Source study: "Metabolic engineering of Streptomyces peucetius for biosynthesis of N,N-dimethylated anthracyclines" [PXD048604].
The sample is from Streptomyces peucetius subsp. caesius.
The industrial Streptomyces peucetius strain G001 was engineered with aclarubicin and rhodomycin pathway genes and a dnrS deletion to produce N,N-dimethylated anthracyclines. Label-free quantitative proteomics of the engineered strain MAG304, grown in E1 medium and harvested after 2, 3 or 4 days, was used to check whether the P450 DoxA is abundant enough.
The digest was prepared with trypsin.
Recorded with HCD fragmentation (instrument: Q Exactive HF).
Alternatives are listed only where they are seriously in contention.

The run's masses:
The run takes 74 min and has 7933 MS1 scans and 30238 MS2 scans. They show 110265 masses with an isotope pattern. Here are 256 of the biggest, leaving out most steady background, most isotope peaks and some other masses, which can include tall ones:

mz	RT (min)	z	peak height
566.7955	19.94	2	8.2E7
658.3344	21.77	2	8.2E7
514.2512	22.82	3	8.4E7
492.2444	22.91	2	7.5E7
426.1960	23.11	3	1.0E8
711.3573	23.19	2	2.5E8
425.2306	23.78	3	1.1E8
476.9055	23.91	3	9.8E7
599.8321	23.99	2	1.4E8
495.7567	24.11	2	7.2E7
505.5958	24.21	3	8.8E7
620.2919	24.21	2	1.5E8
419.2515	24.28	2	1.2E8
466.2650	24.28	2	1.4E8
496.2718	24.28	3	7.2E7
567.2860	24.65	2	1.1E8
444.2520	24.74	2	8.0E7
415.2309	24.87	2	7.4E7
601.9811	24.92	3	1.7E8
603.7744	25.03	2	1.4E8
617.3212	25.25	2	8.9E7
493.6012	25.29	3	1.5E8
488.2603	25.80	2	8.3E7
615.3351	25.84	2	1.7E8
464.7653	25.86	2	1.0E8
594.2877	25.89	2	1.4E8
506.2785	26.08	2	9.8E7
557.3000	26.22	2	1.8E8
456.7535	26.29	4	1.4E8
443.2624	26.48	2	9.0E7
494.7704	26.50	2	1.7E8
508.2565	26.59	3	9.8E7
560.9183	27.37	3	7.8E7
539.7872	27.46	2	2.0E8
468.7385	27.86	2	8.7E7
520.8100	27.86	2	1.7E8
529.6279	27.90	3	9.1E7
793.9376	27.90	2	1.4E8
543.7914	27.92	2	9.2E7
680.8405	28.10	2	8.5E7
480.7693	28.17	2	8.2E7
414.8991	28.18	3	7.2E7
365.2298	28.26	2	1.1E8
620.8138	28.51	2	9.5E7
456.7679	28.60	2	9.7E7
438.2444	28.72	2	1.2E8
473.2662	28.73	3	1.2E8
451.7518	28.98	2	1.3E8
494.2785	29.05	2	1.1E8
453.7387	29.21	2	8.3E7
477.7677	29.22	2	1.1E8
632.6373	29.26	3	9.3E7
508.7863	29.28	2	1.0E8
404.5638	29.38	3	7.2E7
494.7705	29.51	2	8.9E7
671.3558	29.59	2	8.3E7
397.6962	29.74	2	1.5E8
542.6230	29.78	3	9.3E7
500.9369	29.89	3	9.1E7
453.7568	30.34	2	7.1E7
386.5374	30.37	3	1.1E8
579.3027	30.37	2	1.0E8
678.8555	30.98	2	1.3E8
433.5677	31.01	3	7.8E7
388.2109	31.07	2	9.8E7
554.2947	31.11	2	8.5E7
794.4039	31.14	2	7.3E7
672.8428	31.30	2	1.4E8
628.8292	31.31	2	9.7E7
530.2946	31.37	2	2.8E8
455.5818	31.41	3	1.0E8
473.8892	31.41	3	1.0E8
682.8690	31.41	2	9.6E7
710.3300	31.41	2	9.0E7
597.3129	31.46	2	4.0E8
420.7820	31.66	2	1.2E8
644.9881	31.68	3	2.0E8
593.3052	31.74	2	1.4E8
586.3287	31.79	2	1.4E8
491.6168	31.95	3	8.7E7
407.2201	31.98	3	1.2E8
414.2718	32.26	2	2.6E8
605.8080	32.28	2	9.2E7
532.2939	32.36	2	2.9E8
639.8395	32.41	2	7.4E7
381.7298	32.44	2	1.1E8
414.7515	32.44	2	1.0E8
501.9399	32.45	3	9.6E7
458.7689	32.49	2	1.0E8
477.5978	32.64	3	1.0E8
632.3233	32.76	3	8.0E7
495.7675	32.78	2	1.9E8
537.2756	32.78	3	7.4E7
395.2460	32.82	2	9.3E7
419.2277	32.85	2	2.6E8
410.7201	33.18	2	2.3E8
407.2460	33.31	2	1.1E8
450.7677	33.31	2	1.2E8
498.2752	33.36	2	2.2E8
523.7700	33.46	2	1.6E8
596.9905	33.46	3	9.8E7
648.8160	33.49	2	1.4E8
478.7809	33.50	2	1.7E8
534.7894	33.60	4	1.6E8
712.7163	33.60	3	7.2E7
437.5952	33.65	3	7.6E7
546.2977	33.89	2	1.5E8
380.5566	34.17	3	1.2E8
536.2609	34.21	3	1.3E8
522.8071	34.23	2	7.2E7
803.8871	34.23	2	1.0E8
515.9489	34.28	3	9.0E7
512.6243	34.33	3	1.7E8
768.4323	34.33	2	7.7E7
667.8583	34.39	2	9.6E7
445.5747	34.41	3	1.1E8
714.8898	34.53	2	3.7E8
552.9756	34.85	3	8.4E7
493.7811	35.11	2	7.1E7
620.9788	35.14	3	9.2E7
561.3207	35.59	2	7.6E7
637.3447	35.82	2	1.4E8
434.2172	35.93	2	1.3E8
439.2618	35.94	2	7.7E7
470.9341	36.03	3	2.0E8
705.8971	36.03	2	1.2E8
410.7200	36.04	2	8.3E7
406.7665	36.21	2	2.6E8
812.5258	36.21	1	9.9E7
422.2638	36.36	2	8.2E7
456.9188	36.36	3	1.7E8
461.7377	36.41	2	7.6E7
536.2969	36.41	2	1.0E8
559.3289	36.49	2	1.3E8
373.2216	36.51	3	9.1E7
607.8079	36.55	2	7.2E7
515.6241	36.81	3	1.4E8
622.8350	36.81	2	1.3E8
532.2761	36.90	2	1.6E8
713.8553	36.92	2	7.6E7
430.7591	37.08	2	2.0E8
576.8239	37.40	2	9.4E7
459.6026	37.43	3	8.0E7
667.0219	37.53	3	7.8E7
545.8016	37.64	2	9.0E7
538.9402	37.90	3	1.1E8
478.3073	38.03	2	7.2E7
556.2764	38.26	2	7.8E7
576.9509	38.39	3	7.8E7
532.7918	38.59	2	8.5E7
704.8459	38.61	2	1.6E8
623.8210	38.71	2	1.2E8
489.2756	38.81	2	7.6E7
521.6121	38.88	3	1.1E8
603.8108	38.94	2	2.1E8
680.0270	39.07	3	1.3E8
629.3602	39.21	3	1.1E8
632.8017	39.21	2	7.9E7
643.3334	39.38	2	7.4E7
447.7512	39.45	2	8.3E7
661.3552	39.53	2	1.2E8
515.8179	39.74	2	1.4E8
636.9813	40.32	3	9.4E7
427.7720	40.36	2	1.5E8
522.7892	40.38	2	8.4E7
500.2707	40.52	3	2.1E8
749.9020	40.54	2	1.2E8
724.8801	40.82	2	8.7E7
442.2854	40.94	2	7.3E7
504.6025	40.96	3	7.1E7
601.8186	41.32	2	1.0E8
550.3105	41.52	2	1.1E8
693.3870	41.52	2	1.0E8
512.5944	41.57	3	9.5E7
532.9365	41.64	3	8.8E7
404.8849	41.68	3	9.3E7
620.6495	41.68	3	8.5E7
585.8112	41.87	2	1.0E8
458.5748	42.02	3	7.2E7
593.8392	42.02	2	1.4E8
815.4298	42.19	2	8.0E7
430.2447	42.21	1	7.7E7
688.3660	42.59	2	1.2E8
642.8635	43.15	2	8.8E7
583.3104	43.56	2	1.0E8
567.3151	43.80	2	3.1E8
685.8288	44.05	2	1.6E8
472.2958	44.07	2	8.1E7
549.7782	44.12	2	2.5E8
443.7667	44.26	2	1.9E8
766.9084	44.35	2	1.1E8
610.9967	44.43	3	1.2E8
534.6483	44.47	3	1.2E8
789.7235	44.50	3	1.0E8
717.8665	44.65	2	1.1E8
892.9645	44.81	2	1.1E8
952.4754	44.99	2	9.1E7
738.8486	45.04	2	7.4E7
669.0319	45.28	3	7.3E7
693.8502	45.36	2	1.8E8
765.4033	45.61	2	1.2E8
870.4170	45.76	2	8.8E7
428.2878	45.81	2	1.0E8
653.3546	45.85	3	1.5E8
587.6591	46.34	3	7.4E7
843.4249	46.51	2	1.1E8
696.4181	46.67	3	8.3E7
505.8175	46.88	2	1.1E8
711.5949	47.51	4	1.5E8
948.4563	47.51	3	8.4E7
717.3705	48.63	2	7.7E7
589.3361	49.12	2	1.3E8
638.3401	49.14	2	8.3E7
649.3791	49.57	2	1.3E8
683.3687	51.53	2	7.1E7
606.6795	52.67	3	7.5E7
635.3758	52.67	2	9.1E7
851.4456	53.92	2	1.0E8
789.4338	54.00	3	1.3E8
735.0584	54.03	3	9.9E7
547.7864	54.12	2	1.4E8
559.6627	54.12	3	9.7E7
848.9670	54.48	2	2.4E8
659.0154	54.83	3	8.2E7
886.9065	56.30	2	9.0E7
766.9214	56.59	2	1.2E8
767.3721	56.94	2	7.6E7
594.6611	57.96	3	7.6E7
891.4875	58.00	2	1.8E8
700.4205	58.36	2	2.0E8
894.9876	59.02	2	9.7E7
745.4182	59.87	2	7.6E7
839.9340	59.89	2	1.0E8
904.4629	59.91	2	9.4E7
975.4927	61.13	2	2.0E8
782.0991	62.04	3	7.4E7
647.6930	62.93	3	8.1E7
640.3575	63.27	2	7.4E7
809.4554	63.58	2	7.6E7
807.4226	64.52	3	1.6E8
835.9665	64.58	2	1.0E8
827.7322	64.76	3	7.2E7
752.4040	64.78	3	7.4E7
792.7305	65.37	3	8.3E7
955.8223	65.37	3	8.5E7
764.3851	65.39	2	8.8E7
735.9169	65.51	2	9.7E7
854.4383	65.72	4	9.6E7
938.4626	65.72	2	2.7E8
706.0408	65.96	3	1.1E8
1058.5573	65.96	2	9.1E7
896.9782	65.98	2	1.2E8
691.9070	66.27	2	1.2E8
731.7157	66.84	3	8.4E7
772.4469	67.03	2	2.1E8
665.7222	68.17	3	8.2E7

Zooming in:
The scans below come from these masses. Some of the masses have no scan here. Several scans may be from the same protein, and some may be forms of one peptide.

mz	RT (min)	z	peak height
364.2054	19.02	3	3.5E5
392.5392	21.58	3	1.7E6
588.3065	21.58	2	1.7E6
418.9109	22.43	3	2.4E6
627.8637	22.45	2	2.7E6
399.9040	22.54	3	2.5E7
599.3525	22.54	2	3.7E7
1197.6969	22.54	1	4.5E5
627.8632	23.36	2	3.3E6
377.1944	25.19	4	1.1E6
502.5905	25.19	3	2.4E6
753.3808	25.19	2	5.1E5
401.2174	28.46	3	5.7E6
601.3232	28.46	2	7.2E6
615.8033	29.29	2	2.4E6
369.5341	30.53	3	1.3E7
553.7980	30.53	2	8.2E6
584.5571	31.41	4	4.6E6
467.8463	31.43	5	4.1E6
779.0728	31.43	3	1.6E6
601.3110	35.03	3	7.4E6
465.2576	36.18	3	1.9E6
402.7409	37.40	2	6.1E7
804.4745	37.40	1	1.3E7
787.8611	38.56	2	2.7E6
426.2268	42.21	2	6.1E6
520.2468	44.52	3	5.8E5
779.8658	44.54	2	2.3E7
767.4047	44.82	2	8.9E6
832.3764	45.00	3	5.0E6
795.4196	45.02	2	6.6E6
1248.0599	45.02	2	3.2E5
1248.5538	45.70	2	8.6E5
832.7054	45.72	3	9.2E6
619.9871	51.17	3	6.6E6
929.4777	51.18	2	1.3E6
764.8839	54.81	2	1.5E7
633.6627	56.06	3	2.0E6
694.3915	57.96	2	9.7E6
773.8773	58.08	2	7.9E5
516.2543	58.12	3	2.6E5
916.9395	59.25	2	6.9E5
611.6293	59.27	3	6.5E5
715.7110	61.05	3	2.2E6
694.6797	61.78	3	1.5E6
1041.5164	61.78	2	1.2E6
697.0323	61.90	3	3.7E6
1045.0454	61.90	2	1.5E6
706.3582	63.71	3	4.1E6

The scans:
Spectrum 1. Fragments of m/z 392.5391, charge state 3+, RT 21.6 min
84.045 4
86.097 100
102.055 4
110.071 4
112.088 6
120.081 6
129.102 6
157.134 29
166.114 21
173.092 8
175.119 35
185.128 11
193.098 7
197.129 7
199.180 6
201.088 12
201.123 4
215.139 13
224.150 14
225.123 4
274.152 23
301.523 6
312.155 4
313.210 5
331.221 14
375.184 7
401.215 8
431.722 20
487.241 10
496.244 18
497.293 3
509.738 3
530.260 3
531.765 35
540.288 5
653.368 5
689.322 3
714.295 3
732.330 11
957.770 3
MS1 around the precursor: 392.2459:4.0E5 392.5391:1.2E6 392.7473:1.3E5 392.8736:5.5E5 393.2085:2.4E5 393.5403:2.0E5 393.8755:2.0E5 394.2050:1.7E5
Peak assignments: {"175.119": "y1 +R", "331.221": "y2 +R", "166.114": "y2²⁺", "274.152": "y4²⁺ +TD", "375.184": "y6²⁺ +SD", "431.722": "y7²⁺ +I", "496.244": "y8²⁺ +E", "531.765": "y9²⁺ +A", "185.128": "b2 +LA", "313.210": "y2-H2O", "732.330": "y6-NH3", "487.241": "y8-H2O²⁺", "157.134": "a2", "173.092": "int. AE-CO", "201.088": "int. AE", "201.123": "int. IS", "84.045": "imm. E-H2O", "86.097": "imm. L/I", "102.055": "imm. E", "112.088": "imm. R-NH3"}
Proposed sequence: LAEISDTDRR [99%]

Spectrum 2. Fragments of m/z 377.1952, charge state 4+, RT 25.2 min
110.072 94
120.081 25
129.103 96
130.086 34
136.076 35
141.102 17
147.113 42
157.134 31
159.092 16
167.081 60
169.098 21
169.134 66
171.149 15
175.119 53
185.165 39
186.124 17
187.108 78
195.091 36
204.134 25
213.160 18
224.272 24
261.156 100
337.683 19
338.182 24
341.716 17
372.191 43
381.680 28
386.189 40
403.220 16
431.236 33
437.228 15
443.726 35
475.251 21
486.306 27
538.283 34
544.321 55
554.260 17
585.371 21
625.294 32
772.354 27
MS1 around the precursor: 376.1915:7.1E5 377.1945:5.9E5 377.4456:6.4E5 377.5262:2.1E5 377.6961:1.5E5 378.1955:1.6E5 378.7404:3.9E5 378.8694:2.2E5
Peak assignments: {"147.113": "y1 +K", "204.134": "y2 +G", "261.156": "y3 +G", "475.251": "y5 +VN[Deamidated]", "129.103": "y1-H2O", "130.086": "y1-NH3", "186.124": "y2-H2O", "187.108": "y2-NH3", "772.354": "b7-NH3", "386.189": "b7-H2O²⁺", "110.072": "imm. H"}
Proposed sequence: QMVVHGHIEVN[Deamidated]GGK [75%]

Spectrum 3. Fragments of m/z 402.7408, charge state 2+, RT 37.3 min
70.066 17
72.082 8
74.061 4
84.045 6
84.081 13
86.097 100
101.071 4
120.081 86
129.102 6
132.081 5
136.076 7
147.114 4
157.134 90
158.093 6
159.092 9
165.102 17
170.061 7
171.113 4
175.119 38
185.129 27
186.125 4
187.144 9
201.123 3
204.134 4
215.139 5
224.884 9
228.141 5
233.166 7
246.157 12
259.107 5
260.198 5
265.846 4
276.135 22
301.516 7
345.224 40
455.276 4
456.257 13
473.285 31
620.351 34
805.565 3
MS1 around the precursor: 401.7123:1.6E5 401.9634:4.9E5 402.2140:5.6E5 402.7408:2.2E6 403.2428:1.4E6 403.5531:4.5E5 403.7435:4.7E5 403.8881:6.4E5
Peak assignments: {"175.119": "y1 +R", "246.157": "y2 +A", "345.224": "y3 +V", "473.285": "y4 +Q", "620.351": "y5 +F", "185.129": "b2 +AL", "158.093": "y1-NH3", "455.276": "y4-H2O", "456.257": "y4-NH3", "157.134": "a2", "171.113": "int. VA", "276.135": "int. FQ", "72.082": "imm. V", "84.045": "imm. Q-NH3", "86.097": "imm. L/I", "101.071": "imm. Q", "120.081": "imm. F"}
Proposed sequence: ALFQVAR [99%]

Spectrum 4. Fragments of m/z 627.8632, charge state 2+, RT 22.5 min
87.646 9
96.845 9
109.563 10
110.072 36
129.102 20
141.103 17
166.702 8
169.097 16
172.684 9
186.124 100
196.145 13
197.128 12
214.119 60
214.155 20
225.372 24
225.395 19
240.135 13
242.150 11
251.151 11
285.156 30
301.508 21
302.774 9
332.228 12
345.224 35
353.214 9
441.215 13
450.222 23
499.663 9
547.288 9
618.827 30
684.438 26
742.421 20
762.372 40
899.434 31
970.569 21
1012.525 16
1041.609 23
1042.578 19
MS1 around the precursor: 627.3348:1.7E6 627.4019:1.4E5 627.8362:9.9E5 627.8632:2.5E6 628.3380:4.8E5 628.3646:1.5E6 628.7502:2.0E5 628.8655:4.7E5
Peak assignments: {"332.228": "y2 +K[Carbamidomethyl]K", "684.438": "y6", "970.569": "y10", "1041.609": "y11 +A", "214.119": "b2 +NV", "285.156": "b3 +A", "129.102": "y1-H2O", "186.124": "a2", "240.135": "int. PAA", "242.150": "int. VAA"}
Proposed sequence: NVAAGASPAALK[Carbamidomethyl]K [35%]

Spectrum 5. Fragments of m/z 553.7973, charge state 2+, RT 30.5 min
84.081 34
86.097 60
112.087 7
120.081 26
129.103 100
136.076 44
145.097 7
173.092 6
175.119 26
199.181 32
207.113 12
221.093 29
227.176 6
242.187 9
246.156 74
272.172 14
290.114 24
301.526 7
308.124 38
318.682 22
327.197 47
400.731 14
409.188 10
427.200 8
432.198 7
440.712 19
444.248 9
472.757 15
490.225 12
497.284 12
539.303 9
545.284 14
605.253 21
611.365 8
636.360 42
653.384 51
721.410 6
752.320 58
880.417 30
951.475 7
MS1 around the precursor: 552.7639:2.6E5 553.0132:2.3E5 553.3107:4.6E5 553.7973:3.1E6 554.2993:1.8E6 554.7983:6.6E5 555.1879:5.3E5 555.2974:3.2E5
Peak assignments: {"175.119": "y1 +R", "246.156": "y2 +A", "490.225": "y4 +ED", "605.253": "y5 +D", "752.320": "y6 +F", "880.417": "y7 +K", "440.712": "y7²⁺", "227.176": "b2 +IL", "432.198": "y7-NH3²⁺", "199.181": "a2", "545.284": "parent-NH3²⁺", "84.081": "imm. K-NH3", "86.097": "imm. L/I", "112.087": "imm. R-NH3", "120.081": "imm. F"}
Proposed sequence: ILKFDEDAR [99%]

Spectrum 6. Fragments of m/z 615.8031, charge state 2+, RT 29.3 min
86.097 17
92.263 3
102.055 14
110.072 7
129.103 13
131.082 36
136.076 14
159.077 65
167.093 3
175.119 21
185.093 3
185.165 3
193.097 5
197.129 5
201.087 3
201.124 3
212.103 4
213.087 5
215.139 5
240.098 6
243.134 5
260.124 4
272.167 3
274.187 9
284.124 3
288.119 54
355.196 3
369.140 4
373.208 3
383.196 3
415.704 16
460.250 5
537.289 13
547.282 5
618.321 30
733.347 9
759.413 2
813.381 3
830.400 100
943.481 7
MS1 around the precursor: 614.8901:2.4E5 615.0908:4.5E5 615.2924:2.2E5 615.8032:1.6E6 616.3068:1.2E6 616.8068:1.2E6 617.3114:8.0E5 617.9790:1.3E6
Peak assignments: {"175.119": "y1 +R", "460.250": "y4 +GVE", "547.282": "y5 +S", "618.321": "y6 +A", "733.347": "y7 +D", "830.400": "y8 +P", "415.704": "y8²⁺", "943.481": "y9 +L", "159.077": "b2 +SA", "288.119": "b3 +E", "813.381": "y8-NH3", "383.196": "b4-H2O", "131.082": "a2", "260.124": "a3", "185.093": "int. PD-CO", "201.087": "int. AE", "213.087": "int. PD", "215.139": "int. EL-CO", "243.134": "int. EL", "284.124": "int. PDA", "86.097": "imm. L/I", "102.055": "imm. E"}
Proposed sequence: SAELPDASGVER [99%]

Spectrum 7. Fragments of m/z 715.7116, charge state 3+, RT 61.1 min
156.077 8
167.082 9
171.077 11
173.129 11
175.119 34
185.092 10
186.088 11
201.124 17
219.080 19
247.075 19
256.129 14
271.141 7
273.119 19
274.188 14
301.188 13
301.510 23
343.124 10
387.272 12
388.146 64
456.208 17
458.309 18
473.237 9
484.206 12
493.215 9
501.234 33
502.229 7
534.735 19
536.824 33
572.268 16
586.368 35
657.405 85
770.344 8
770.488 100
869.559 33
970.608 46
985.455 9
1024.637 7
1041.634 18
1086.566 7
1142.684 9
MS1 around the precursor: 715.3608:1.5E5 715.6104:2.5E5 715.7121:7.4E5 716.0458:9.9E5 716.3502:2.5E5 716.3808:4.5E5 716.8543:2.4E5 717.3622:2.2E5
Peak assignments: {"175.119": "y1 +R", "274.188": "y2 +V", "387.272": "y3 +L", "458.309": "y4 +A", "586.368": "y5 +Q", "657.405": "y6 +A", "770.488": "y7 +L", "869.559": "y8 +V", "970.608": "y9 +T", "1041.634": "y10 +A", "1142.684": "y11 +T", "273.119": "b2 +[Carbamidomethyl]-TN", "388.146": "b3 +D", "501.234": "b4 +I", "572.268": "b5 +A", "484.206": "b4-NH3", "473.237": "a4", "173.129": "int. TV-CO", "201.124": "int. TV", "271.141": "int. AQA"}
Proposed sequence: [Carbamidomethyl]-TNDIAGDGTTTATVLAQALVR [70%]

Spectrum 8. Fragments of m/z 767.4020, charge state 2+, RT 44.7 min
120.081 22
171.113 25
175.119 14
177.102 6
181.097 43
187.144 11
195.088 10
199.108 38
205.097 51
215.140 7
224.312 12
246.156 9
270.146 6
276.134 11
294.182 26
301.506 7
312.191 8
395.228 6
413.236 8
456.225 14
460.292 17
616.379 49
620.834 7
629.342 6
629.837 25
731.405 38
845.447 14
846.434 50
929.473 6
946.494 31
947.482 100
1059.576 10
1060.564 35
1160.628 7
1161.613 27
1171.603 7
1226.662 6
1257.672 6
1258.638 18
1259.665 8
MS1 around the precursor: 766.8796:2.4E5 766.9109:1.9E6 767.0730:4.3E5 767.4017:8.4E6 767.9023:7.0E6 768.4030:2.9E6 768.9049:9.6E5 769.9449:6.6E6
Peak assignments: {"175.119": "y1 +R", "246.156": "y2 +A", "460.292": "y4 +TI", "616.379": "y6 +GV", "731.405": "y7 +D", "846.434": "y8 +N[Deamidated]", "947.482": "y9 +T", "1060.564": "y10 +I", "1161.613": "y11 +T", "629.837": "y12²⁺ +P", "205.097": "b2 +FG", "276.134": "b3 +A", "929.473": "y9-H2O", "620.834": "y12-H2O²⁺", "456.225": "b5-H2O", "177.102": "a2", "171.113": "int. PT-CO", "181.097": "int. PT-H2O", "187.144": "int. TI-CO", "199.108": "int. PT", "215.140": "int. TI", "270.146": "int. APT", "294.182": "int. PTI-H2O", "312.191": "int. PTI", "120.081": "imm. F"}
Proposed sequence: FGAPTITN[Deamidated]DGVTIAR [98%]

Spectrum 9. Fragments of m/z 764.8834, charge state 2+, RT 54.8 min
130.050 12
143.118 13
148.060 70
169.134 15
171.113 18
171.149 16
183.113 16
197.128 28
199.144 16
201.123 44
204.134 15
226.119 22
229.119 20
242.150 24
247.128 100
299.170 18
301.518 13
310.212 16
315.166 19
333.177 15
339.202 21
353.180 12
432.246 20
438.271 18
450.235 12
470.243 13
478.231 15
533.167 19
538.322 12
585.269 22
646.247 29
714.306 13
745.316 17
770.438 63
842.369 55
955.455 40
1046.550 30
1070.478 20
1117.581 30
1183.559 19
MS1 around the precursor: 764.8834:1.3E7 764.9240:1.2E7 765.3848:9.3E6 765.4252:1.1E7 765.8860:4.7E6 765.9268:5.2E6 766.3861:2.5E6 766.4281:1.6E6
Peak assignments: {"148.060": "y1 +E", "247.128": "y2 +V", "229.119": "b2 +EV", "538.322": "b5 +PVI", "1070.478": "b9", "1183.559": "b10 +L", "130.050": "y1-H2O", "201.123": "a2", "310.212": "int. PVI", "470.243": "int. PVIC[Carbamidomethyl]", "533.167": "int. C[Carbamidomethyl]DEQ", "585.269": "int. PVIC[Carbamidomethyl]D", "714.306": "int. PVIC[Carbamidomethyl]DE"}
Proposed sequence: EVPVIC[Carbamidomethyl]DEQLVVE [95%]

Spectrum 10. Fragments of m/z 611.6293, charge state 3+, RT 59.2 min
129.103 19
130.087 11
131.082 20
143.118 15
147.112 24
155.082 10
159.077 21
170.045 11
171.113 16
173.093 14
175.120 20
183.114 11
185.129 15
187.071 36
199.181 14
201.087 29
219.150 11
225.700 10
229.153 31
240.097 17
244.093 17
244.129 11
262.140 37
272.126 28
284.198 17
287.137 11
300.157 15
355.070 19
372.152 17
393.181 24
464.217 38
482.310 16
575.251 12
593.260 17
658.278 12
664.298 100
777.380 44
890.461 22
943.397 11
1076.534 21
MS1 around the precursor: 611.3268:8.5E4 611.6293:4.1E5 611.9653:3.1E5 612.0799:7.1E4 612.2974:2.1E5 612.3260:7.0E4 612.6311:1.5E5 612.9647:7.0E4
Peak assignments: {"147.112": "y1 +K", "262.140": "y2 +D", "393.181": "y3 +M", "464.217": "y4 +A", "593.260": "y5 +E", "664.298": "y6 +A", "777.380": "y7 +I", "890.461": "y8 +L", "1076.534": "y10 +GE", "159.077": "b2 +SA", "287.137": "b3 +Q", "658.278": "b6 +DQQ", "129.103": "y1-H2O", "130.087": "y1-NH3", "244.129": "y2-H2O", "575.251": "y5-H2O", "131.082": "a2", "173.093": "int. AE-CO", "185.129": "int. IA", "187.071": "int. GE", "201.087": "int. AE", "244.093": "int. QD", "272.126": "int. AEA", "300.157": "int. GEL", "372.152": "int. QDQ"}
Proposed sequence: SAQDQQVGELIAEAMDK [99%]

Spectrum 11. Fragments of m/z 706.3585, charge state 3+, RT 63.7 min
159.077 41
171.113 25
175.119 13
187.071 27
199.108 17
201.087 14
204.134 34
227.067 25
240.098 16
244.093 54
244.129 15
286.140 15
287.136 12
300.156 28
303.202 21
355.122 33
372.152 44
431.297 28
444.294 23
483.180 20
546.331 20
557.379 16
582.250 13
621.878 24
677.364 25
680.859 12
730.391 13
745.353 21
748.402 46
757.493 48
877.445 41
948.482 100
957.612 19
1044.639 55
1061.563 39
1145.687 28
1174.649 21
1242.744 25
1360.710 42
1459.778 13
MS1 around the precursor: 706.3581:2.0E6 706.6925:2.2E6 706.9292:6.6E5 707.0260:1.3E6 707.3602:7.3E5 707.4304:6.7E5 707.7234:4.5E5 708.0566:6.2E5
Compared with scan 10, the neutral mass is about 284.19 Da heavier. Shared peaks include scan 10's b2 and b3. Moved by the same mass: that scan's y1 to 431.297 (y4 here), y3 to 677.364 (y6 here), y4 to 748.402 (y7 here), y5 to 877.445 (y8 here), y6 to 948.482 (y9 here).
Peak assignments: {"204.134": "y2 +GK", "303.202": "y3 +V", "431.297": "y4 +K", "677.364": "y6 +MD", "748.402": "y7 +A", "877.445": "y8 +E", "948.482": "y9 +A", "1061.563": "y10 +I", "1174.649": "y11 +L", "1360.710": "y13 +GE", "680.859": "y13²⁺", "1459.778": "y14 +V", "730.391": "y14²⁺", "159.077": "b2 +SA", "287.136": "b3 +Q", "187.071": "int. GE", "201.087": "int. AE", "244.093": "int. QD", "244.129": "int. DK", "286.140": "int. VGE", "300.156": "int. GEL", "372.152": "int. QDQ"}
Proposed sequence: SAQDQQVGELIAEAMDKVGK [99%]

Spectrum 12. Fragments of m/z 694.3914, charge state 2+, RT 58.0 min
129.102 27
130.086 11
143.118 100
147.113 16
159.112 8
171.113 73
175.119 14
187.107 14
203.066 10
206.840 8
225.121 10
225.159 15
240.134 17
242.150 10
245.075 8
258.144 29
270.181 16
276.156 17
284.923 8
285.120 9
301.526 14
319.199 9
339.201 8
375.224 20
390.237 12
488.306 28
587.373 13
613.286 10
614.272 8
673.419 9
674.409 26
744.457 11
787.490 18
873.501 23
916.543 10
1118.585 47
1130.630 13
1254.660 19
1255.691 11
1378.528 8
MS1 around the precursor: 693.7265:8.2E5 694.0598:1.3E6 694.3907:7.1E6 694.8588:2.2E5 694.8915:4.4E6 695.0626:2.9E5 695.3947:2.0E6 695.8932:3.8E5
Peak assignments: {"147.113": "y1 +K", "276.156": "y2 +E", "375.224": "y3 +V", "488.306": "y4 +L", "587.373": "y5 +V", "674.409": "y6 +S", "787.490": "y7 +L", "916.543": "y8 +E", "1118.585": "y10 +SD", "171.113": "b2 +GI", "270.181": "b3 +V", "129.102": "y1-H2O", "130.086": "y1-NH3", "258.144": "y2-H2O", "339.201": "b4-H2O", "143.118": "a2", "159.112": "int. VS-CO", "187.107": "int. VS", "203.066": "int. SD", "245.075": "int. DE"}
Proposed sequence: GIVSDELSVLVEK [99%]

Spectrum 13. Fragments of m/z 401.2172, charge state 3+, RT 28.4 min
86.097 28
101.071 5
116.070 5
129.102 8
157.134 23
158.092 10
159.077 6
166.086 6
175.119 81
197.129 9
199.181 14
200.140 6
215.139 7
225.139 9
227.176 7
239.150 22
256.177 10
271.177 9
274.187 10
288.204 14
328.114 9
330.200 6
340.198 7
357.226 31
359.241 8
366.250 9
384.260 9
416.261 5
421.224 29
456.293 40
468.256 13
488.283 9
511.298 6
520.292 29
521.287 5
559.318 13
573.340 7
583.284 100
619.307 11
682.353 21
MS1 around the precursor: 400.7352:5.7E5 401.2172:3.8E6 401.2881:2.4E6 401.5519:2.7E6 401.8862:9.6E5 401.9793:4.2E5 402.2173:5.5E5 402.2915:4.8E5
Peak assignments: {"175.119": "y1 +R", "274.187": "y2 +V", "421.224": "y3 +M[Oxidation]", "520.292": "y4 +V", "256.177": "b2 +VR", "468.256": "b4 +PD", "583.284": "b5 +D", "682.353": "b6 +V", "158.092": "y1-NH3", "357.226": "y3-CH4SO", "456.293": "y4-CH4SO", "239.150": "b2-NH3", "328.114": "int. PDD"}
Proposed sequence: VRPDDVVM[Oxidation]VR [99%]

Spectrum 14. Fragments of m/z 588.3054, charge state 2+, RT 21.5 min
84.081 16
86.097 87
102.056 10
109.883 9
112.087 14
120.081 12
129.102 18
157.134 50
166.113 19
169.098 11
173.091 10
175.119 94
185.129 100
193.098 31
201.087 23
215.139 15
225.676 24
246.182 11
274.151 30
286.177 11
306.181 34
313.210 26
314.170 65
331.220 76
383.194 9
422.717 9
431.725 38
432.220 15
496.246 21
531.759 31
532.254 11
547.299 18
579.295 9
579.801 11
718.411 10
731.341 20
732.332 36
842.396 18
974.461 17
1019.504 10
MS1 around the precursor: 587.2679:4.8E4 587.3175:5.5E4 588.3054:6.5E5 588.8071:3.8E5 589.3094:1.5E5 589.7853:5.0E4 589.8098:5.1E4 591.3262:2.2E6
Same neutral mass as scan 1, in a different charge state and at about the same time. Shared peaks include scan 1's b2, y1, y2, y7²⁺, y8²⁺ and y9²⁺.
Peak assignments: {"175.119": "y1 +R", "331.220": "y2 +R", "547.299": "y4 +TD", "431.725": "y7²⁺ +ISD", "496.246": "y8²⁺ +E", "531.759": "y9²⁺ +A", "185.129": "b2 +LA", "314.170": "b3 +E", "313.210": "y2-H2O", "731.341": "y6-H2O", "732.332": "y6-NH3", "422.717": "y7-H2O²⁺", "974.461": "y8-NH3", "157.134": "a2", "286.177": "a3", "579.295": "parent-H2O²⁺", "579.801": "parent-NH3²⁺", "173.091": "int. AE-CO", "201.087": "int. AE", "86.097": "imm. L/I", "102.056": "imm. E", "112.087": "imm. R-NH3"}
Proposed sequence: LAEISDTDRR [99%]

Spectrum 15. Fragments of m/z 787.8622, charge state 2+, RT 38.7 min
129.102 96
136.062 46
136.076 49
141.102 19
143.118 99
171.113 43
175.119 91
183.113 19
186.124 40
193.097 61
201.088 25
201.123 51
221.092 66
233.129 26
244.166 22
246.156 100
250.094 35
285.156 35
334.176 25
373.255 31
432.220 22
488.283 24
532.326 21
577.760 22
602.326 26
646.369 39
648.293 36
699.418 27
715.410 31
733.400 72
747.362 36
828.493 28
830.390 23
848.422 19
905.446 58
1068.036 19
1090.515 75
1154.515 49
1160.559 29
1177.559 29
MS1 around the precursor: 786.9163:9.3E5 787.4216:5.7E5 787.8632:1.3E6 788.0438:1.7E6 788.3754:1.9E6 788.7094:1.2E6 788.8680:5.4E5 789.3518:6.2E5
Peak assignments: {"175.119": "y1 +R", "432.220": "y3 +QE", "648.293": "y5 +TD", "747.362": "y6 +V", "1154.515": "y9 +PYM[Oxidation]", "577.760": "y9²⁺", "221.092": "b2 +GY", "334.176": "b3 +L", "1090.515": "y9-CH4SO", "193.097": "a2", "136.076": "imm. Y"}
Proposed sequence: GYLSPYM[Oxidation]VTDQER [99%]

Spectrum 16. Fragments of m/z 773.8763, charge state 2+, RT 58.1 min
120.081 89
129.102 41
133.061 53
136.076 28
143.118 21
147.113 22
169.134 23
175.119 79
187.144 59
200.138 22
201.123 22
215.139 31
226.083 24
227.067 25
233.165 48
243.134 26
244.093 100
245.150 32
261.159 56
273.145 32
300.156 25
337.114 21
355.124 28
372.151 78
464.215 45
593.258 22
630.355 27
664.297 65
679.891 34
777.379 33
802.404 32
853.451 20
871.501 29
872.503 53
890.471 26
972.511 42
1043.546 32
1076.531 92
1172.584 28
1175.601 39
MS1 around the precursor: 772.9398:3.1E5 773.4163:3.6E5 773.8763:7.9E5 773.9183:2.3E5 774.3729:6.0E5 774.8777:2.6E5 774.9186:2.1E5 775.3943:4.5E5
Against scan 10, the neutral mass is about 286.13 Da lighter. The peaks in common include that scan's y1, y4, y5, y6, y7, y8 and y10. Moved by the same mass: scan 10's b6 to 372.151 (b3 here).
Peak assignments: {"147.113": "y1 +K", "464.215": "y4 +AMD", "593.258": "y5 +E", "664.297": "y6 +A", "777.379": "y7 +I", "890.471": "y8 +L", "1076.531": "y10 +GE", "1175.601": "y11 +V", "244.093": "b2 +DQ", "372.151": "b3 +Q", "129.102": "y1-H2O", "226.083": "b2-H2O", "227.067": "b2-NH3", "355.124": "b3-NH3", "300.156": "int. GEL"}
Proposed sequence: DQQVGELIAEAMDK [99%]

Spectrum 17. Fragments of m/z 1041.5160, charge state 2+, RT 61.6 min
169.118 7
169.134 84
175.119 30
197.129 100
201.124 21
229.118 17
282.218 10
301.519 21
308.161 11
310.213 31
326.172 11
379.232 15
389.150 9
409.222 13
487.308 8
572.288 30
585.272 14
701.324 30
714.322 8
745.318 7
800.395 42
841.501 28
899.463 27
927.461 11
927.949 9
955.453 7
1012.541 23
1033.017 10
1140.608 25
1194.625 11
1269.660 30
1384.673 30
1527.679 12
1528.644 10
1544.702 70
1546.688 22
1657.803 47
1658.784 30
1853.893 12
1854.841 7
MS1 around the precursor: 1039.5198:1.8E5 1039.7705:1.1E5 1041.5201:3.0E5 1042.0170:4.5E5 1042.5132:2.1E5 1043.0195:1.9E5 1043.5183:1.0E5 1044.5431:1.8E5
Against scan 9, this peptide measures about 553.27 Da heavier. Recurring here: that scan's b2. Moved by the same mass: scan 9's y1 to 701.324 (y5 here), y2 to 800.395 (y6 here).
Peak assignments: {"175.119": "y1 +R", "409.222": "y3 +YA", "572.288": "y4 +Y", "701.324": "y5 +E", "800.395": "y6 +V", "899.463": "y7 +V", "1012.541": "y8 +L", "1140.608": "y9 +Q", "1269.660": "y10 +E", "1384.673": "y11 +D", "1544.702": "y12 +C[Carbamidomethyl]", "1657.803": "y13 +I", "1853.893": "y15 +PV", "927.461": "y15²⁺", "229.118": "b2 +EV", "326.172": "b3 +P", "1527.679": "y12-NH3", "308.161": "b3-H2O", "201.124": "a2", "1033.017": "parent-NH3²⁺", "169.134": "int. VP-CO", "197.129": "int. VP", "310.213": "int. PVI", "389.150": "int. IC[Carbamidomethyl]D", "585.272": "int. PVIC[Carbamidomethyl]D"}
Proposed sequence: EVPVIC[Carbamidomethyl]DEQLVVEYYAR [99%]

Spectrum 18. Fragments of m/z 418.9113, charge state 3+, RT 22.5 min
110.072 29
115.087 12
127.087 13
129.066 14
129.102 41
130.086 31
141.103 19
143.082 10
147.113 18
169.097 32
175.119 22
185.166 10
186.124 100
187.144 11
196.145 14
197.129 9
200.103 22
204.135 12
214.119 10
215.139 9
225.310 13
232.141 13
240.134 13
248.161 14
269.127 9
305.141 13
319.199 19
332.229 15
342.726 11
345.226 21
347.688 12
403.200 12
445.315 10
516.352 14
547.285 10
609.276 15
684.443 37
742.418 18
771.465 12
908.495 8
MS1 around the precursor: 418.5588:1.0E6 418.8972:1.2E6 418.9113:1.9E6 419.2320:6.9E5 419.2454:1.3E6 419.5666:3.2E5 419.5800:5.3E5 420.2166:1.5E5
Peak assignments: {"147.113": "y1 +K", "332.229": "y2 +K[Carbamidomethyl]", "445.315": "y3 +L", "516.352": "y4 +A", "684.443": "y6 +PA", "342.726": "y6²⁺", "214.119": "b2 +NV", "129.102": "y1-H2O", "130.086": "y1-NH3", "186.124": "a2", "200.103": "int. AAG", "240.134": "int. PAA"}
Proposed sequence: NVAAGASPAALK[Carbamidomethyl]K [75%]

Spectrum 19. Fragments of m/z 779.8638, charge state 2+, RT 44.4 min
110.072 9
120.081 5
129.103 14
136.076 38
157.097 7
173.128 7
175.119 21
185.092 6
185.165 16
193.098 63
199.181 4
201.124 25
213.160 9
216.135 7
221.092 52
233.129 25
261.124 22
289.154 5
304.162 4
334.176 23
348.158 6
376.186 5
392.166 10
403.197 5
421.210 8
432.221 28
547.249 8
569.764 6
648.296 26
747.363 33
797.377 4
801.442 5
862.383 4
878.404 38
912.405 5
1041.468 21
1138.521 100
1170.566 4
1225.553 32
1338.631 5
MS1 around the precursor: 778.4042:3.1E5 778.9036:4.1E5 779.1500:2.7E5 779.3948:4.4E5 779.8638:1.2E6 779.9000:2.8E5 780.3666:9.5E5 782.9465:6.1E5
Against scan 15, this peptide measures about 16.00 Da lighter. The peaks in common include scan 15's b2, b3, y1, y3, y5 and y6. Moved by the same mass, divided by the ion's charge: that scan's y9 to 1138.521, y9²⁺ to 569.764.
Peak assignments: {"175.119": "y1 +R", "304.162": "y2 +E", "432.221": "y3 +Q", "547.249": "y4 +D", "648.296": "y5 +T", "747.363": "y6 +V", "878.404": "y7 +M", "1041.468": "y8 +Y", "1138.521": "y9 +P", "569.764": "y9²⁺", "1225.553": "y10 +S", "1338.631": "y11 +L", "221.092": "b2 +GY", "334.176": "b3 +L", "421.210": "b4 +S", "403.197": "b4-H2O", "193.098": "a2", "157.097": "int. SP-CO", "173.128": "int. LS-CO", "185.092": "int. SP", "201.124": "int. LS", "233.129": "int. PY-CO", "261.124": "int. PY", "348.158": "int. SPY", "392.166": "int. PYM", "136.076": "imm. Y"}
Proposed sequence: GYLSPYMVTDQER [99%]

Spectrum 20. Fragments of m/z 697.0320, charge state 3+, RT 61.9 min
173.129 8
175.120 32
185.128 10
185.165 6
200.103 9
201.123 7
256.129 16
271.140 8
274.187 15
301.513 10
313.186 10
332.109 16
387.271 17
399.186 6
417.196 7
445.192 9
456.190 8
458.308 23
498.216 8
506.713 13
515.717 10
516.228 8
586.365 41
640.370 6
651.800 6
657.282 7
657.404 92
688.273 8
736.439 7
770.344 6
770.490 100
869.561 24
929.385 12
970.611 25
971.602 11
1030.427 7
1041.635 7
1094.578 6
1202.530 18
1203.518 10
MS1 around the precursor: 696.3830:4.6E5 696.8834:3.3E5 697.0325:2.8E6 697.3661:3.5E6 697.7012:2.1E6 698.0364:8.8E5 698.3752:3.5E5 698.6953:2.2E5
Peak assignments: {"175.120": "y1 +R", "274.187": "y2 +V", "387.271": "y3 +L", "458.308": "y4 +A", "586.365": "y5 +Q", "657.404": "y6 +A", "770.490": "y7 +L", "869.561": "y8 +V", "970.611": "y9 +T", "1041.635": "y10 +A", "332.109": "b3 +TN[Deamidated]D", "445.192": "b4 +I", "516.228": "b5 +A", "688.273": "b7 +GD", "640.370": "y6-NH3", "498.216": "b5-H2O", "929.385": "b10-H2O", "1030.427": "b11-H2O", "1202.530": "b13-H2O", "417.196": "a4", "173.129": "int. TV-CO", "185.128": "int. IA", "200.103": "int. AQ", "201.123": "int. TV", "271.140": "int. AQA", "313.186": "int. LAQ"}
Proposed sequence: TN[Deamidated]DIAGDGTTTATVLAQALVR [95%]

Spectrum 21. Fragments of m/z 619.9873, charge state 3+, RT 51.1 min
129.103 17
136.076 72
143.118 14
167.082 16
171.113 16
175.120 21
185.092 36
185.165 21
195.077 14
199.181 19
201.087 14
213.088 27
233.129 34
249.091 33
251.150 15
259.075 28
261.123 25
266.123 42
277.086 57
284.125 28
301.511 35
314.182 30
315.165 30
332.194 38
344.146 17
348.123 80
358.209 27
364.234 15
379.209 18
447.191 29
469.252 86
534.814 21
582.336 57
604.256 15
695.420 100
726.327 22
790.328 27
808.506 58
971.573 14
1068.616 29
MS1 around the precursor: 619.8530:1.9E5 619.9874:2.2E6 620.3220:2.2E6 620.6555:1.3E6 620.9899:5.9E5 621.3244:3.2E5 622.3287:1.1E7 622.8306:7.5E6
Peak assignments: {"332.194": "y3 +QGK", "469.252": "y4 +H", "582.336": "y5 +I", "695.420": "y6 +L", "808.506": "y7 +I", "971.573": "y8 +Y", "1068.616": "y9 +P", "534.814": "y9²⁺", "277.086": "b2 +M[Oxidation]E", "348.123": "b3 +A", "447.191": "b4 +V", "790.328": "b7 +LDD", "129.103": "y1-H2O", "314.182": "y3-H2O", "315.165": "y3-NH3", "213.088": "b2-CH4SO", "259.075": "b2-H2O", "284.125": "b3-CH4SO", "726.327": "b7-CH4SO", "249.091": "a2", "143.118": "int. AV-CO", "171.113": "int. AV", "201.087": "int. EA", "233.129": "int. PY-CO", "251.150": "int. IH", "261.123": "int. PY", "266.123": "int. HQ", "344.146": "int. LDD", "364.234": "int. LIH", "379.209": "int. IHQ", "136.076": "imm. Y"}
Proposed sequence: M[Oxidation]EAVLDDPYILIHQGK [99%]

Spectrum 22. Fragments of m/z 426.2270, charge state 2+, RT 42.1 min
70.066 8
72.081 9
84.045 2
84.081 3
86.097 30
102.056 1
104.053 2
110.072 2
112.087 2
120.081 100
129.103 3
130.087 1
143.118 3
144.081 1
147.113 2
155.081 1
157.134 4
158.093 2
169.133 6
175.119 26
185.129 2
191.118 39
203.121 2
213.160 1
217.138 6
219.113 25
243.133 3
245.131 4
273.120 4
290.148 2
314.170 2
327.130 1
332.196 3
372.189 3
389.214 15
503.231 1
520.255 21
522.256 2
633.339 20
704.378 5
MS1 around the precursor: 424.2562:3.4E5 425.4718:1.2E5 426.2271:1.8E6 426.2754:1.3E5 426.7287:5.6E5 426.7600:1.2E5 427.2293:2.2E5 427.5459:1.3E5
Peak assignments: {"175.119": "y1 +R", "290.148": "y2 +D", "389.214": "y3 +V", "520.255": "y4 +M", "633.339": "y5 +L", "704.378": "y6 +A", "219.113": "b2 +FA", "332.196": "b3 +L", "158.093": "y1-NH3", "273.120": "y2-NH3", "372.189": "y3-NH3", "503.231": "y4-NH3", "191.118": "a2", "157.134": "int. AL-CO", "185.129": "int. AL", "217.138": "int. LM-CO", "245.131": "int. LM", "72.081": "imm. V", "86.097": "imm. L/I", "104.053": "imm. M", "112.087": "imm. R-NH3", "120.081": "imm. F"}
Proposed sequence: FALMVDR [99%]

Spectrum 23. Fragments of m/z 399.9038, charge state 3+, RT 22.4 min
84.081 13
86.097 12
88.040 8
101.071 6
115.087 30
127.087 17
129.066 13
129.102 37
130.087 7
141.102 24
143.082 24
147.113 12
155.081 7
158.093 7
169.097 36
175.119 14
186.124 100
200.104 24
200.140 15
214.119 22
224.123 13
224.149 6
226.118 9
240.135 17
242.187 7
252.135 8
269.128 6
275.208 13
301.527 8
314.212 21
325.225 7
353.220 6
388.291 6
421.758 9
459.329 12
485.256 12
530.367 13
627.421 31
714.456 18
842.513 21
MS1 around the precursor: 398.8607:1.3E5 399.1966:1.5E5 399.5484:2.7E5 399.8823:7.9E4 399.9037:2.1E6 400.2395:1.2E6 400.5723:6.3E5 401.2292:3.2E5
Peak assignments: {"147.113": "y1 +K", "275.208": "y2 +K", "388.291": "y3 +L", "459.329": "y4 +A", "530.367": "y5 +A", "627.421": "y6 +P", "314.212": "y6²⁺", "714.456": "y7 +S", "842.513": "y9 +GA", "421.758": "y9²⁺", "214.119": "b2 +NV", "129.102": "y1-H2O", "130.087": "y1-NH3", "186.124": "a2", "101.071": "int. AG-CO", "115.087": "int. AA-CO", "129.066": "int. AG", "141.102": "int. PA-CO", "143.082": "int. AA", "169.097": "int. PA", "200.104": "int. AAG", "240.135": "int. PAA", "242.187": "int. LK", "353.220": "int. PAAL", "84.081": "imm. K-NH3", "86.097": "imm. L/I"}
Proposed sequence: NVAAGASPAALKK [99%]

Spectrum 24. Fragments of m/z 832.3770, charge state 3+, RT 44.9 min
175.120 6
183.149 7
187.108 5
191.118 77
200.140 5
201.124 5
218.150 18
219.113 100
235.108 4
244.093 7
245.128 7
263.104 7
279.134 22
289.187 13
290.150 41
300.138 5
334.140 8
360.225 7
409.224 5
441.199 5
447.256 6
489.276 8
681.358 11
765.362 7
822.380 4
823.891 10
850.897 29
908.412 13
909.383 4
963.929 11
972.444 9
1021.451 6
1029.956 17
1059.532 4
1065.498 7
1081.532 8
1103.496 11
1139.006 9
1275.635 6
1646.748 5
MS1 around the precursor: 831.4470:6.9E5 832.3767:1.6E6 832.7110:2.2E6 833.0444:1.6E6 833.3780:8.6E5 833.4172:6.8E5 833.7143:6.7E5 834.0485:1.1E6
Peak assignments: {"218.150": "y2 +AK", "289.187": "y3 +A", "360.225": "y4 +A", "447.256": "y5 +S", "681.358": "y7 +FS", "1081.532": "y10 +RED", "765.362": "y14²⁺", "822.380": "y15²⁺ +N", "850.897": "y16²⁺ +G", "908.412": "y17²⁺ +D", "972.444": "y18²⁺ +Q", "1029.956": "y19²⁺ +D", "1103.496": "y20²⁺ +F", "1139.006": "y21²⁺ +A", "219.113": "b2 +FA", "290.150": "b3 +A", "200.140": "y2-H2O", "201.124": "y2-NH3", "963.929": "y18-NH3²⁺", "191.118": "a2", "235.108": "int. FS", "244.093": "int. DQ", "263.104": "int. FD", "334.140": "int. AFD"}
Proposed sequence: FAAFDQDGNGYIDREDFSSAAAK [99%]

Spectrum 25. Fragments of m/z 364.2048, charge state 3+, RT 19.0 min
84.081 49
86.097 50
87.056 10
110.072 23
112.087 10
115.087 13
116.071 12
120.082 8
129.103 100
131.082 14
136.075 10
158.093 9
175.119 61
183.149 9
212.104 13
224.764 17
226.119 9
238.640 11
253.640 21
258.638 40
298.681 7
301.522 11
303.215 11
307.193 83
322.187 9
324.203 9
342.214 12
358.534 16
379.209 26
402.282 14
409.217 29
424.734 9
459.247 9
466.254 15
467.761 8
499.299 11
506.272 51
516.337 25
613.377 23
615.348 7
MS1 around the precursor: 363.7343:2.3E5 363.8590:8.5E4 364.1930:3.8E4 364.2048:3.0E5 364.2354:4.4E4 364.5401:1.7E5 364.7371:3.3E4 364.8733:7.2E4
Peak assignments: {"175.119": "y1 +R", "322.187": "y2 +F", "409.217": "y3 +S", "506.272": "y4 +P", "253.640": "y4²⁺", "424.734": "y7²⁺ +VDK", "342.214": "b4", "158.093": "y1-NH3", "226.119": "b3-NH3", "324.203": "b4-H2O", "87.056": "a2", "84.081": "imm. K-NH3", "112.087": "imm. R-NH3", "120.082": "imm. F"}
Proposed sequence: GGKVDKPSFR [99%]

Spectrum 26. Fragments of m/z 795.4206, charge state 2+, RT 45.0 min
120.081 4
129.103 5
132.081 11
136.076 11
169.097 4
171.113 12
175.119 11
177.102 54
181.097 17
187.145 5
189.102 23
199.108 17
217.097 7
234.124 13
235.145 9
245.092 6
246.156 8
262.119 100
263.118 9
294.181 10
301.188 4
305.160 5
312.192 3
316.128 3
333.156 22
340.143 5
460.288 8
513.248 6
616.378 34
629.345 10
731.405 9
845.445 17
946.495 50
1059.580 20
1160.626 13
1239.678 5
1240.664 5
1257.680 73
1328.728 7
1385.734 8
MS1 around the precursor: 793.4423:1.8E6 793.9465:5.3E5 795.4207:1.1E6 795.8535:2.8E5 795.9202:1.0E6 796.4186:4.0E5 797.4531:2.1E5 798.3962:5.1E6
Compared with scan 8, the neutral mass is about 56.04 Da heavier. Recurring here: that scan's y1, y2, y4, y6 and y7.
Peak assignments: {"175.119": "y1 +R", "246.156": "y2 +A", "460.288": "y4 +TI", "616.378": "y6 +GV", "731.405": "y7 +D", "845.445": "y8 +N", "946.495": "y9 +T", "1059.580": "y10 +I", "1160.626": "y11 +T", "1257.680": "y12 +P", "629.345": "y12²⁺", "1328.728": "y13 +A", "1385.734": "y14 +G", "262.119": "b2 +[Carbamidomethyl]-FG", "333.156": "b3 +A", "1239.678": "y12-H2O", "1240.664": "y12-NH3", "513.248": "b5-H2O", "177.102": "a1", "234.124": "a2", "305.160": "a3", "169.097": "int. AP", "171.113": "int. PT-CO", "181.097": "int. PT-H2O", "199.108": "int. PT", "294.181": "int. PTI-H2O", "312.192": "int. PTI", "120.081": "imm. F"}
Proposed sequence: [Carbamidomethyl]-FGAPTITNDGVTIAR [85%]

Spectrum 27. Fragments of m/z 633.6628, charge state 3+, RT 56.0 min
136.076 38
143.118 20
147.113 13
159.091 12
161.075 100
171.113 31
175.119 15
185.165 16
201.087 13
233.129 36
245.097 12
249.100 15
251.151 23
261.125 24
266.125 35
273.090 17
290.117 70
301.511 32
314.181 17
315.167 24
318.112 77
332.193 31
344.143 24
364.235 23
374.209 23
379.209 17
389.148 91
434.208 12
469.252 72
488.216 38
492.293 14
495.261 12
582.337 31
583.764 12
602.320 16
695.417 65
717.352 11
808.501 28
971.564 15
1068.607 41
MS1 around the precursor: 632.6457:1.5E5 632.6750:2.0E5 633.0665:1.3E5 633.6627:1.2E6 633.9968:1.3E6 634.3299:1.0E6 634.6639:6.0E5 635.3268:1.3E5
Relative to scan 21, this peptide measures about 41.03 Da heavier. Recurring here: scan 21's y3, y4, y5, y6, y7, y8 and y9. Moved by the same mass: that scan's b2 to 318.112, b3 to 389.148, b4 to 488.216.
Peak assignments: {"147.113": "y1 +K", "332.193": "y3 +QG", "469.252": "y4 +H", "582.337": "y5 +I", "695.417": "y6 +L", "808.501": "y7 +I", "971.564": "y8 +Y", "1068.607": "y9 +P", "318.112": "b2 +[Carbamidomethyl]-ME", "389.148": "b3 +A", "488.216": "b4 +V", "314.181": "y3-H2O", "315.167": "y3-NH3", "161.075": "a1", "290.117": "a2", "143.118": "int. AV-CO", "171.113": "int. AV", "201.087": "int. EA", "233.129": "int. PY-CO", "251.151": "int. IH", "261.125": "int. PY", "266.125": "int. HQ", "344.143": "int. LDD", "364.235": "int. LIH", "374.209": "int. PYI", "379.209": "int. IHQ", "492.293": "int. LIHQ", "136.076": "imm. Y"}
Proposed sequence: [Carbamidomethyl]-MEAVLDDPYILIHQGK [70%]

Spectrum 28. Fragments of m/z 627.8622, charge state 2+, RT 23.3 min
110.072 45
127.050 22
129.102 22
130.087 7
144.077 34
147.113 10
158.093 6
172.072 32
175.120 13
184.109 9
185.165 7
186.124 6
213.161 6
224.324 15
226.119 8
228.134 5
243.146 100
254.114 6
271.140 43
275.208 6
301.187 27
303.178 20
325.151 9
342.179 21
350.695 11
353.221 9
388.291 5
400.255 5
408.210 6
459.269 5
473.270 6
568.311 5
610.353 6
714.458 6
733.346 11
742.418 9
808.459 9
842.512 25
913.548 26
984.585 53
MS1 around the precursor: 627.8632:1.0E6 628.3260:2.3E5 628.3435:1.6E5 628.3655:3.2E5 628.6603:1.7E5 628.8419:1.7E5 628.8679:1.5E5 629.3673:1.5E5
Compared with scan 23, the neutral mass is about 57.02 Da heavier. Shared peaks include scan 23's y1, y2, y3, y7 and y9. Moved by the same mass: scan 23's b2 to 271.140.
Peak assignments: {"147.113": "y1 +K", "275.208": "y2 +K", "388.291": "y3 +L", "714.458": "y7", "842.512": "y9 +GA", "913.548": "y10 +A", "984.585": "y11 +A", "172.072": "b1 +[Carbamidomethyl]-N", "271.140": "b2 +V", "342.179": "b3 +A", "129.102": "y1-H2O", "130.087": "y1-NH3", "254.114": "b2-NH3", "325.151": "b3-NH3", "144.077": "a1", "243.146": "a2", "353.221": "int. PAAL"}
Proposed sequence: [Carbamidomethyl]-NVAAGASPAALKK [70%]

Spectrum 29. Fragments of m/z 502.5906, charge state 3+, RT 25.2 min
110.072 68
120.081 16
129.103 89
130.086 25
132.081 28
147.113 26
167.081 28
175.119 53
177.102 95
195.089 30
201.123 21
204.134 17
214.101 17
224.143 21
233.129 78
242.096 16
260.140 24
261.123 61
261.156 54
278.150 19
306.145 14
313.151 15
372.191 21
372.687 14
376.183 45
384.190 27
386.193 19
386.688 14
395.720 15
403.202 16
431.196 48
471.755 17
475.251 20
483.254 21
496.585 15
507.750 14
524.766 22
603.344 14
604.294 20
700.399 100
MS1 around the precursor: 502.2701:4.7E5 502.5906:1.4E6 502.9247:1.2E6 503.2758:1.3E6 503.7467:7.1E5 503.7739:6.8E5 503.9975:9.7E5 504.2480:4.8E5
Peak assignments: {"147.113": "y1 +K", "204.134": "y2 +G", "261.156": "y3 +G", "376.183": "y4 +N[Deamidated]", "475.251": "y5 +V", "604.294": "y6 +E", "524.766": "y10²⁺", "129.103": "y1-H2O", "130.086": "y1-NH3", "242.096": "b2-H2O", "386.193": "b7-H2O²⁺", "507.750": "b9-NH3²⁺", "496.585": "parent-H2O³⁺", "110.072": "imm. H"}
Proposed sequence: QMVVHGHIEVN[Deamidated]GGK [99%]

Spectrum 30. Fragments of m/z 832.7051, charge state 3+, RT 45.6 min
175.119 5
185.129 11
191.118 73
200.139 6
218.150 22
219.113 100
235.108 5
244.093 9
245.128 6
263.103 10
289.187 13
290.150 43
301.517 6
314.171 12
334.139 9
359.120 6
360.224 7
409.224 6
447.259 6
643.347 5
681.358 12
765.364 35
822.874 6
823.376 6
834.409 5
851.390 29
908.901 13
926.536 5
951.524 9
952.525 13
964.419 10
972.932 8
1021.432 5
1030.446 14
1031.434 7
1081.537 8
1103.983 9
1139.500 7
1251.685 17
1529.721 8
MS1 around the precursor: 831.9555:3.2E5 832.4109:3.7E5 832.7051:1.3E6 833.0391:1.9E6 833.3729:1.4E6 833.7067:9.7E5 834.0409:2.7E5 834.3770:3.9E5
Against scan 24, this peptide measures about 0.98 Da heavier. Recurring here: that scan's b3, y2, y3, y4, y5, y7, y10 and y14²⁺. Moved by the same mass, divided by the ion's charge: scan 24's y15²⁺ to 822.874, y16²⁺ to 851.390, y17²⁺ to 908.901, y18²⁺ to 972.932, y19²⁺ to 1030.446.
Peak assignments: {"218.150": "y2 +AK", "289.187": "y3 +A", "360.224": "y4 +A", "447.259": "y5 +S", "681.358": "y7 +FS", "1081.537": "y10 +RED", "1529.721": "y14", "765.364": "y14²⁺", "822.874": "y15²⁺ +N[Deamidated]", "851.390": "y16²⁺ +G", "908.901": "y17²⁺ +D", "972.932": "y18²⁺ +Q", "1030.446": "y19²⁺ +D", "1103.983": "y20²⁺ +F", "1139.500": "y21²⁺ +A", "219.113": "b2 +FA", "290.150": "b3 +A", "200.139": "y2-H2O", "964.419": "y18-NH3²⁺", "1021.432": "y19-H2O²⁺", "191.118": "a2", "235.108": "int. FS", "244.093": "int. DQ", "263.103": "int. FD", "334.139": "int. AFD", "359.120": "int. DQD", "823.376": "y15²⁺ 13C"}
Proposed sequence: FAAFDQDGN[Deamidated]GYIDREDFSSAAAK [98%]

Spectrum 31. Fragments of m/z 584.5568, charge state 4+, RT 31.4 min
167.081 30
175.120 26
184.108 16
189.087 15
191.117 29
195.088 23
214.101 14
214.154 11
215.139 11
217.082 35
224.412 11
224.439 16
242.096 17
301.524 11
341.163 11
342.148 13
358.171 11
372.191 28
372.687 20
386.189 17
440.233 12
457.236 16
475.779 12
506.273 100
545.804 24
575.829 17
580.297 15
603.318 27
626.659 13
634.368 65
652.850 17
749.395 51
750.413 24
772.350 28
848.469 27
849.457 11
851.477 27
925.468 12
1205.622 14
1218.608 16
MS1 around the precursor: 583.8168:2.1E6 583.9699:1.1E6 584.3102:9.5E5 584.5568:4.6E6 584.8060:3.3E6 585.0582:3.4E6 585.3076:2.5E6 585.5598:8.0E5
Peak assignments: {"175.120": "y1 +R", "506.273": "y4 +PSF", "634.368": "y5 +K", "749.395": "y6 +D", "848.469": "y7 +V", "545.804": "y10²⁺ +GGK", "1205.622": "y11 +N[Deamidated]", "603.318": "y11²⁺", "652.850": "y12²⁺ +V", "626.659": "y17³⁺", "242.096": "b2-H2O", "341.163": "b3-H2O", "342.148": "b3-NH3", "440.233": "b4-H2O", "772.350": "b7-NH3", "386.189": "b7-H2O²⁺", "580.297": "parent-NH3⁴⁺", "195.088": "int. HG", "358.171": "int. N[Deamidated]GGK"}
Proposed sequence: QMVVHGHIEVN[Deamidated]GGKVDKPSFR [90%]

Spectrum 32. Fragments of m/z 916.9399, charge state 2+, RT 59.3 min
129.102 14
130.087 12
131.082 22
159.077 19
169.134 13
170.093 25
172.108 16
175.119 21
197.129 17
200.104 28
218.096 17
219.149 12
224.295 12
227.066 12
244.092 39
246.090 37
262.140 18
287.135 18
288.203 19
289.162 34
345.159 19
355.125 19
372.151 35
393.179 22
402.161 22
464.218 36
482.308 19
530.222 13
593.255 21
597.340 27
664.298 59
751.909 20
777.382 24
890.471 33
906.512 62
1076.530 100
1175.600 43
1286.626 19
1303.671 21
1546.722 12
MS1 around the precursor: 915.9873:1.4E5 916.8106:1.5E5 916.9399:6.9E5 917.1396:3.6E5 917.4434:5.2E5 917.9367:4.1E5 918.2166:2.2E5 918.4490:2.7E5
Same neutral mass as scan 10, at another charge and at about the same time. The peaks in common include that scan's y2, y3, y4, y5, y6, y7, y8 and y10.
Peak assignments: {"262.140": "y2 +DK", "393.179": "y3 +M", "464.218": "y4 +A", "593.255": "y5 +E", "664.298": "y6 +A", "777.382": "y7 +I", "890.471": "y8 +L", "1076.530": "y10 +GE", "1175.600": "y11 +V", "1303.671": "y12 +Q", "159.077": "b2 +SA", "287.135": "b3 +Q", "402.161": "b4 +D", "530.222": "b5 +Q", "129.102": "y1-H2O", "130.087": "y1-NH3", "1286.626": "y12-NH3", "131.082": "a2", "172.108": "int. AQ-CO", "200.104": "int. AQ", "244.092": "int. QD", "372.151": "int. QDQ"}
Proposed sequence: SAQDQQVGELIAEAMDK [99%]

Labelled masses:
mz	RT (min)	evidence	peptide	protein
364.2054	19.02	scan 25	GGKVDKPSFR	rpsD
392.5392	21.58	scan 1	LAEISDTDRR	-
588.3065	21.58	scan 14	LAEISDTDRR	-
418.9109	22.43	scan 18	NVAAGASPAALK[Carbamidomethyl]K (uncertain)	groL, if the peptide is right
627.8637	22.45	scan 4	NVAAGASPAALK[Carbamidomethyl]K (only a guess)	groL, if the peptide is right
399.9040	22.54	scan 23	NVAAGASPAALKK	groL
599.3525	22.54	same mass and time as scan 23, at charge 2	NVAAGASPAALKK	groL
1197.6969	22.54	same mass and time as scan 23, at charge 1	NVAAGASPAALKK	groL
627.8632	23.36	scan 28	[Carbamidomethyl]-NVAAGASPAALKK (uncertain)	groL, if the peptide is right
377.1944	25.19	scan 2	QMVVHGHIEVN[Deamidated]GGK (uncertain)	rpsD, if the peptide is right
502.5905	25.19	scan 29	QMVVHGHIEVN[Deamidated]GGK	rpsD
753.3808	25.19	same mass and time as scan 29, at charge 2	QMVVHGHIEVN[Deamidated]GGK	rpsD
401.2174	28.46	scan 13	VRPDDVVM[Oxidation]VR	rpsD
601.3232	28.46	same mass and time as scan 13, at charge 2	VRPDDVVM[Oxidation]VR	rpsD
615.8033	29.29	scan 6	SAELPDASGVER	-
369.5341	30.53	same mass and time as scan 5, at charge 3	ILKFDEDAR	groL
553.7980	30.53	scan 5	ILKFDEDAR	groL
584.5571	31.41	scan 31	QMVVHGHIEVN[Deamidated]GGKVDKPSFR	rpsD
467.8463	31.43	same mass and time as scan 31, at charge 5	QMVVHGHIEVN[Deamidated]GGKVDKPSFR	rpsD
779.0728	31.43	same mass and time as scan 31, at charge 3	QMVVHGHIEVN[Deamidated]GGKVDKPSFR	rpsD
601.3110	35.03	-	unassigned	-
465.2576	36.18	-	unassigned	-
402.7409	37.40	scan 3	ALFQVAR	rpsD
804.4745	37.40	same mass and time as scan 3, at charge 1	ALFQVAR	rpsD
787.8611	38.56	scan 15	GYLSPYM[Oxidation]VTDQER	groL
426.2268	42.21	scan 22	FALMVDR	-
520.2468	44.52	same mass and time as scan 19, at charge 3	GYLSPYMVTDQER	groL
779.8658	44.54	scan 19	GYLSPYMVTDQER	groL
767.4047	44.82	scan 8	FGAPTITN[Deamidated]DGVTIAR	groL
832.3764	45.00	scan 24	FAAFDQDGNGYIDREDFSSAAAK	-
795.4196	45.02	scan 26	[Carbamidomethyl]-FGAPTITNDGVTIAR	groL
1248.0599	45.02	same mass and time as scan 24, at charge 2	FAAFDQDGNGYIDREDFSSAAAK	-
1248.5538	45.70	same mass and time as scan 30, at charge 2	FAAFDQDGN[Deamidated]GYIDREDFSSAAAK	-
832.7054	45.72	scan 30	FAAFDQDGN[Deamidated]GYIDREDFSSAAAK	-
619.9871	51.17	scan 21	M[Oxidation]EAVLDDPYILIHQGK	groL
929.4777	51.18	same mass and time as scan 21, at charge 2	M[Oxidation]EAVLDDPYILIHQGK	groL
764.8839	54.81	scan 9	EVPVIC[Carbamidomethyl]DEQLVVE	rpsD
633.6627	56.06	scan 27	[Carbamidomethyl]-MEAVLDDPYILIHQGK (uncertain)	groL, if the peptide is right
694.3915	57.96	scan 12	GIVSDELSVLVEK	-
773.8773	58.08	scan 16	DQQVGELIAEAMDK	groL
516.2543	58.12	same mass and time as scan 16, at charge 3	DQQVGELIAEAMDK	groL
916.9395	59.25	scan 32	SAQDQQVGELIAEAMDK	groL
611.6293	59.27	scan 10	SAQDQQVGELIAEAMDK	groL
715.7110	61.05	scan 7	[Carbamidomethyl]-TNDIAGDGTTTATVLAQALVR (uncertain)	groL, if the peptide is right
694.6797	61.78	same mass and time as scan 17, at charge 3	EVPVIC[Carbamidomethyl]DEQLVVEYYAR	rpsD
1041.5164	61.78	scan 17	EVPVIC[Carbamidomethyl]DEQLVVEYYAR	rpsD
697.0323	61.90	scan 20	TN[Deamidated]DIAGDGTTTATVLAQALVR	groL
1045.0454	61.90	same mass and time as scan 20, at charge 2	TN[Deamidated]DIAGDGTTTATVLAQALVR	groL
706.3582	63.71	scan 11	SAQDQQVGELIAEAMDKVGK	groL

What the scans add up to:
- Scans 3, 9, 13, 17, 25, 29 and 31: 7 peptides of Small ribosomal subunit protein uS4 (rpsD, A0ABY6I291). These scans cover residues 112-142, 149-155 and 188-204 of its 204 residues. Scan 2 may belong here too.
- Scans 5, 8, 10, 11, 15, 16, 19, 20, 21, 23, 26 and 32: 9 peptides of Chaperonin GroEL (groL, A0ABY6IDB0). These scans cover residues 4-12, 43-57, 80-100, 105-117, 150-169 and 196-224 of its 542 residues. Scans 4, 7, 18, 27 and 28 may belong here too.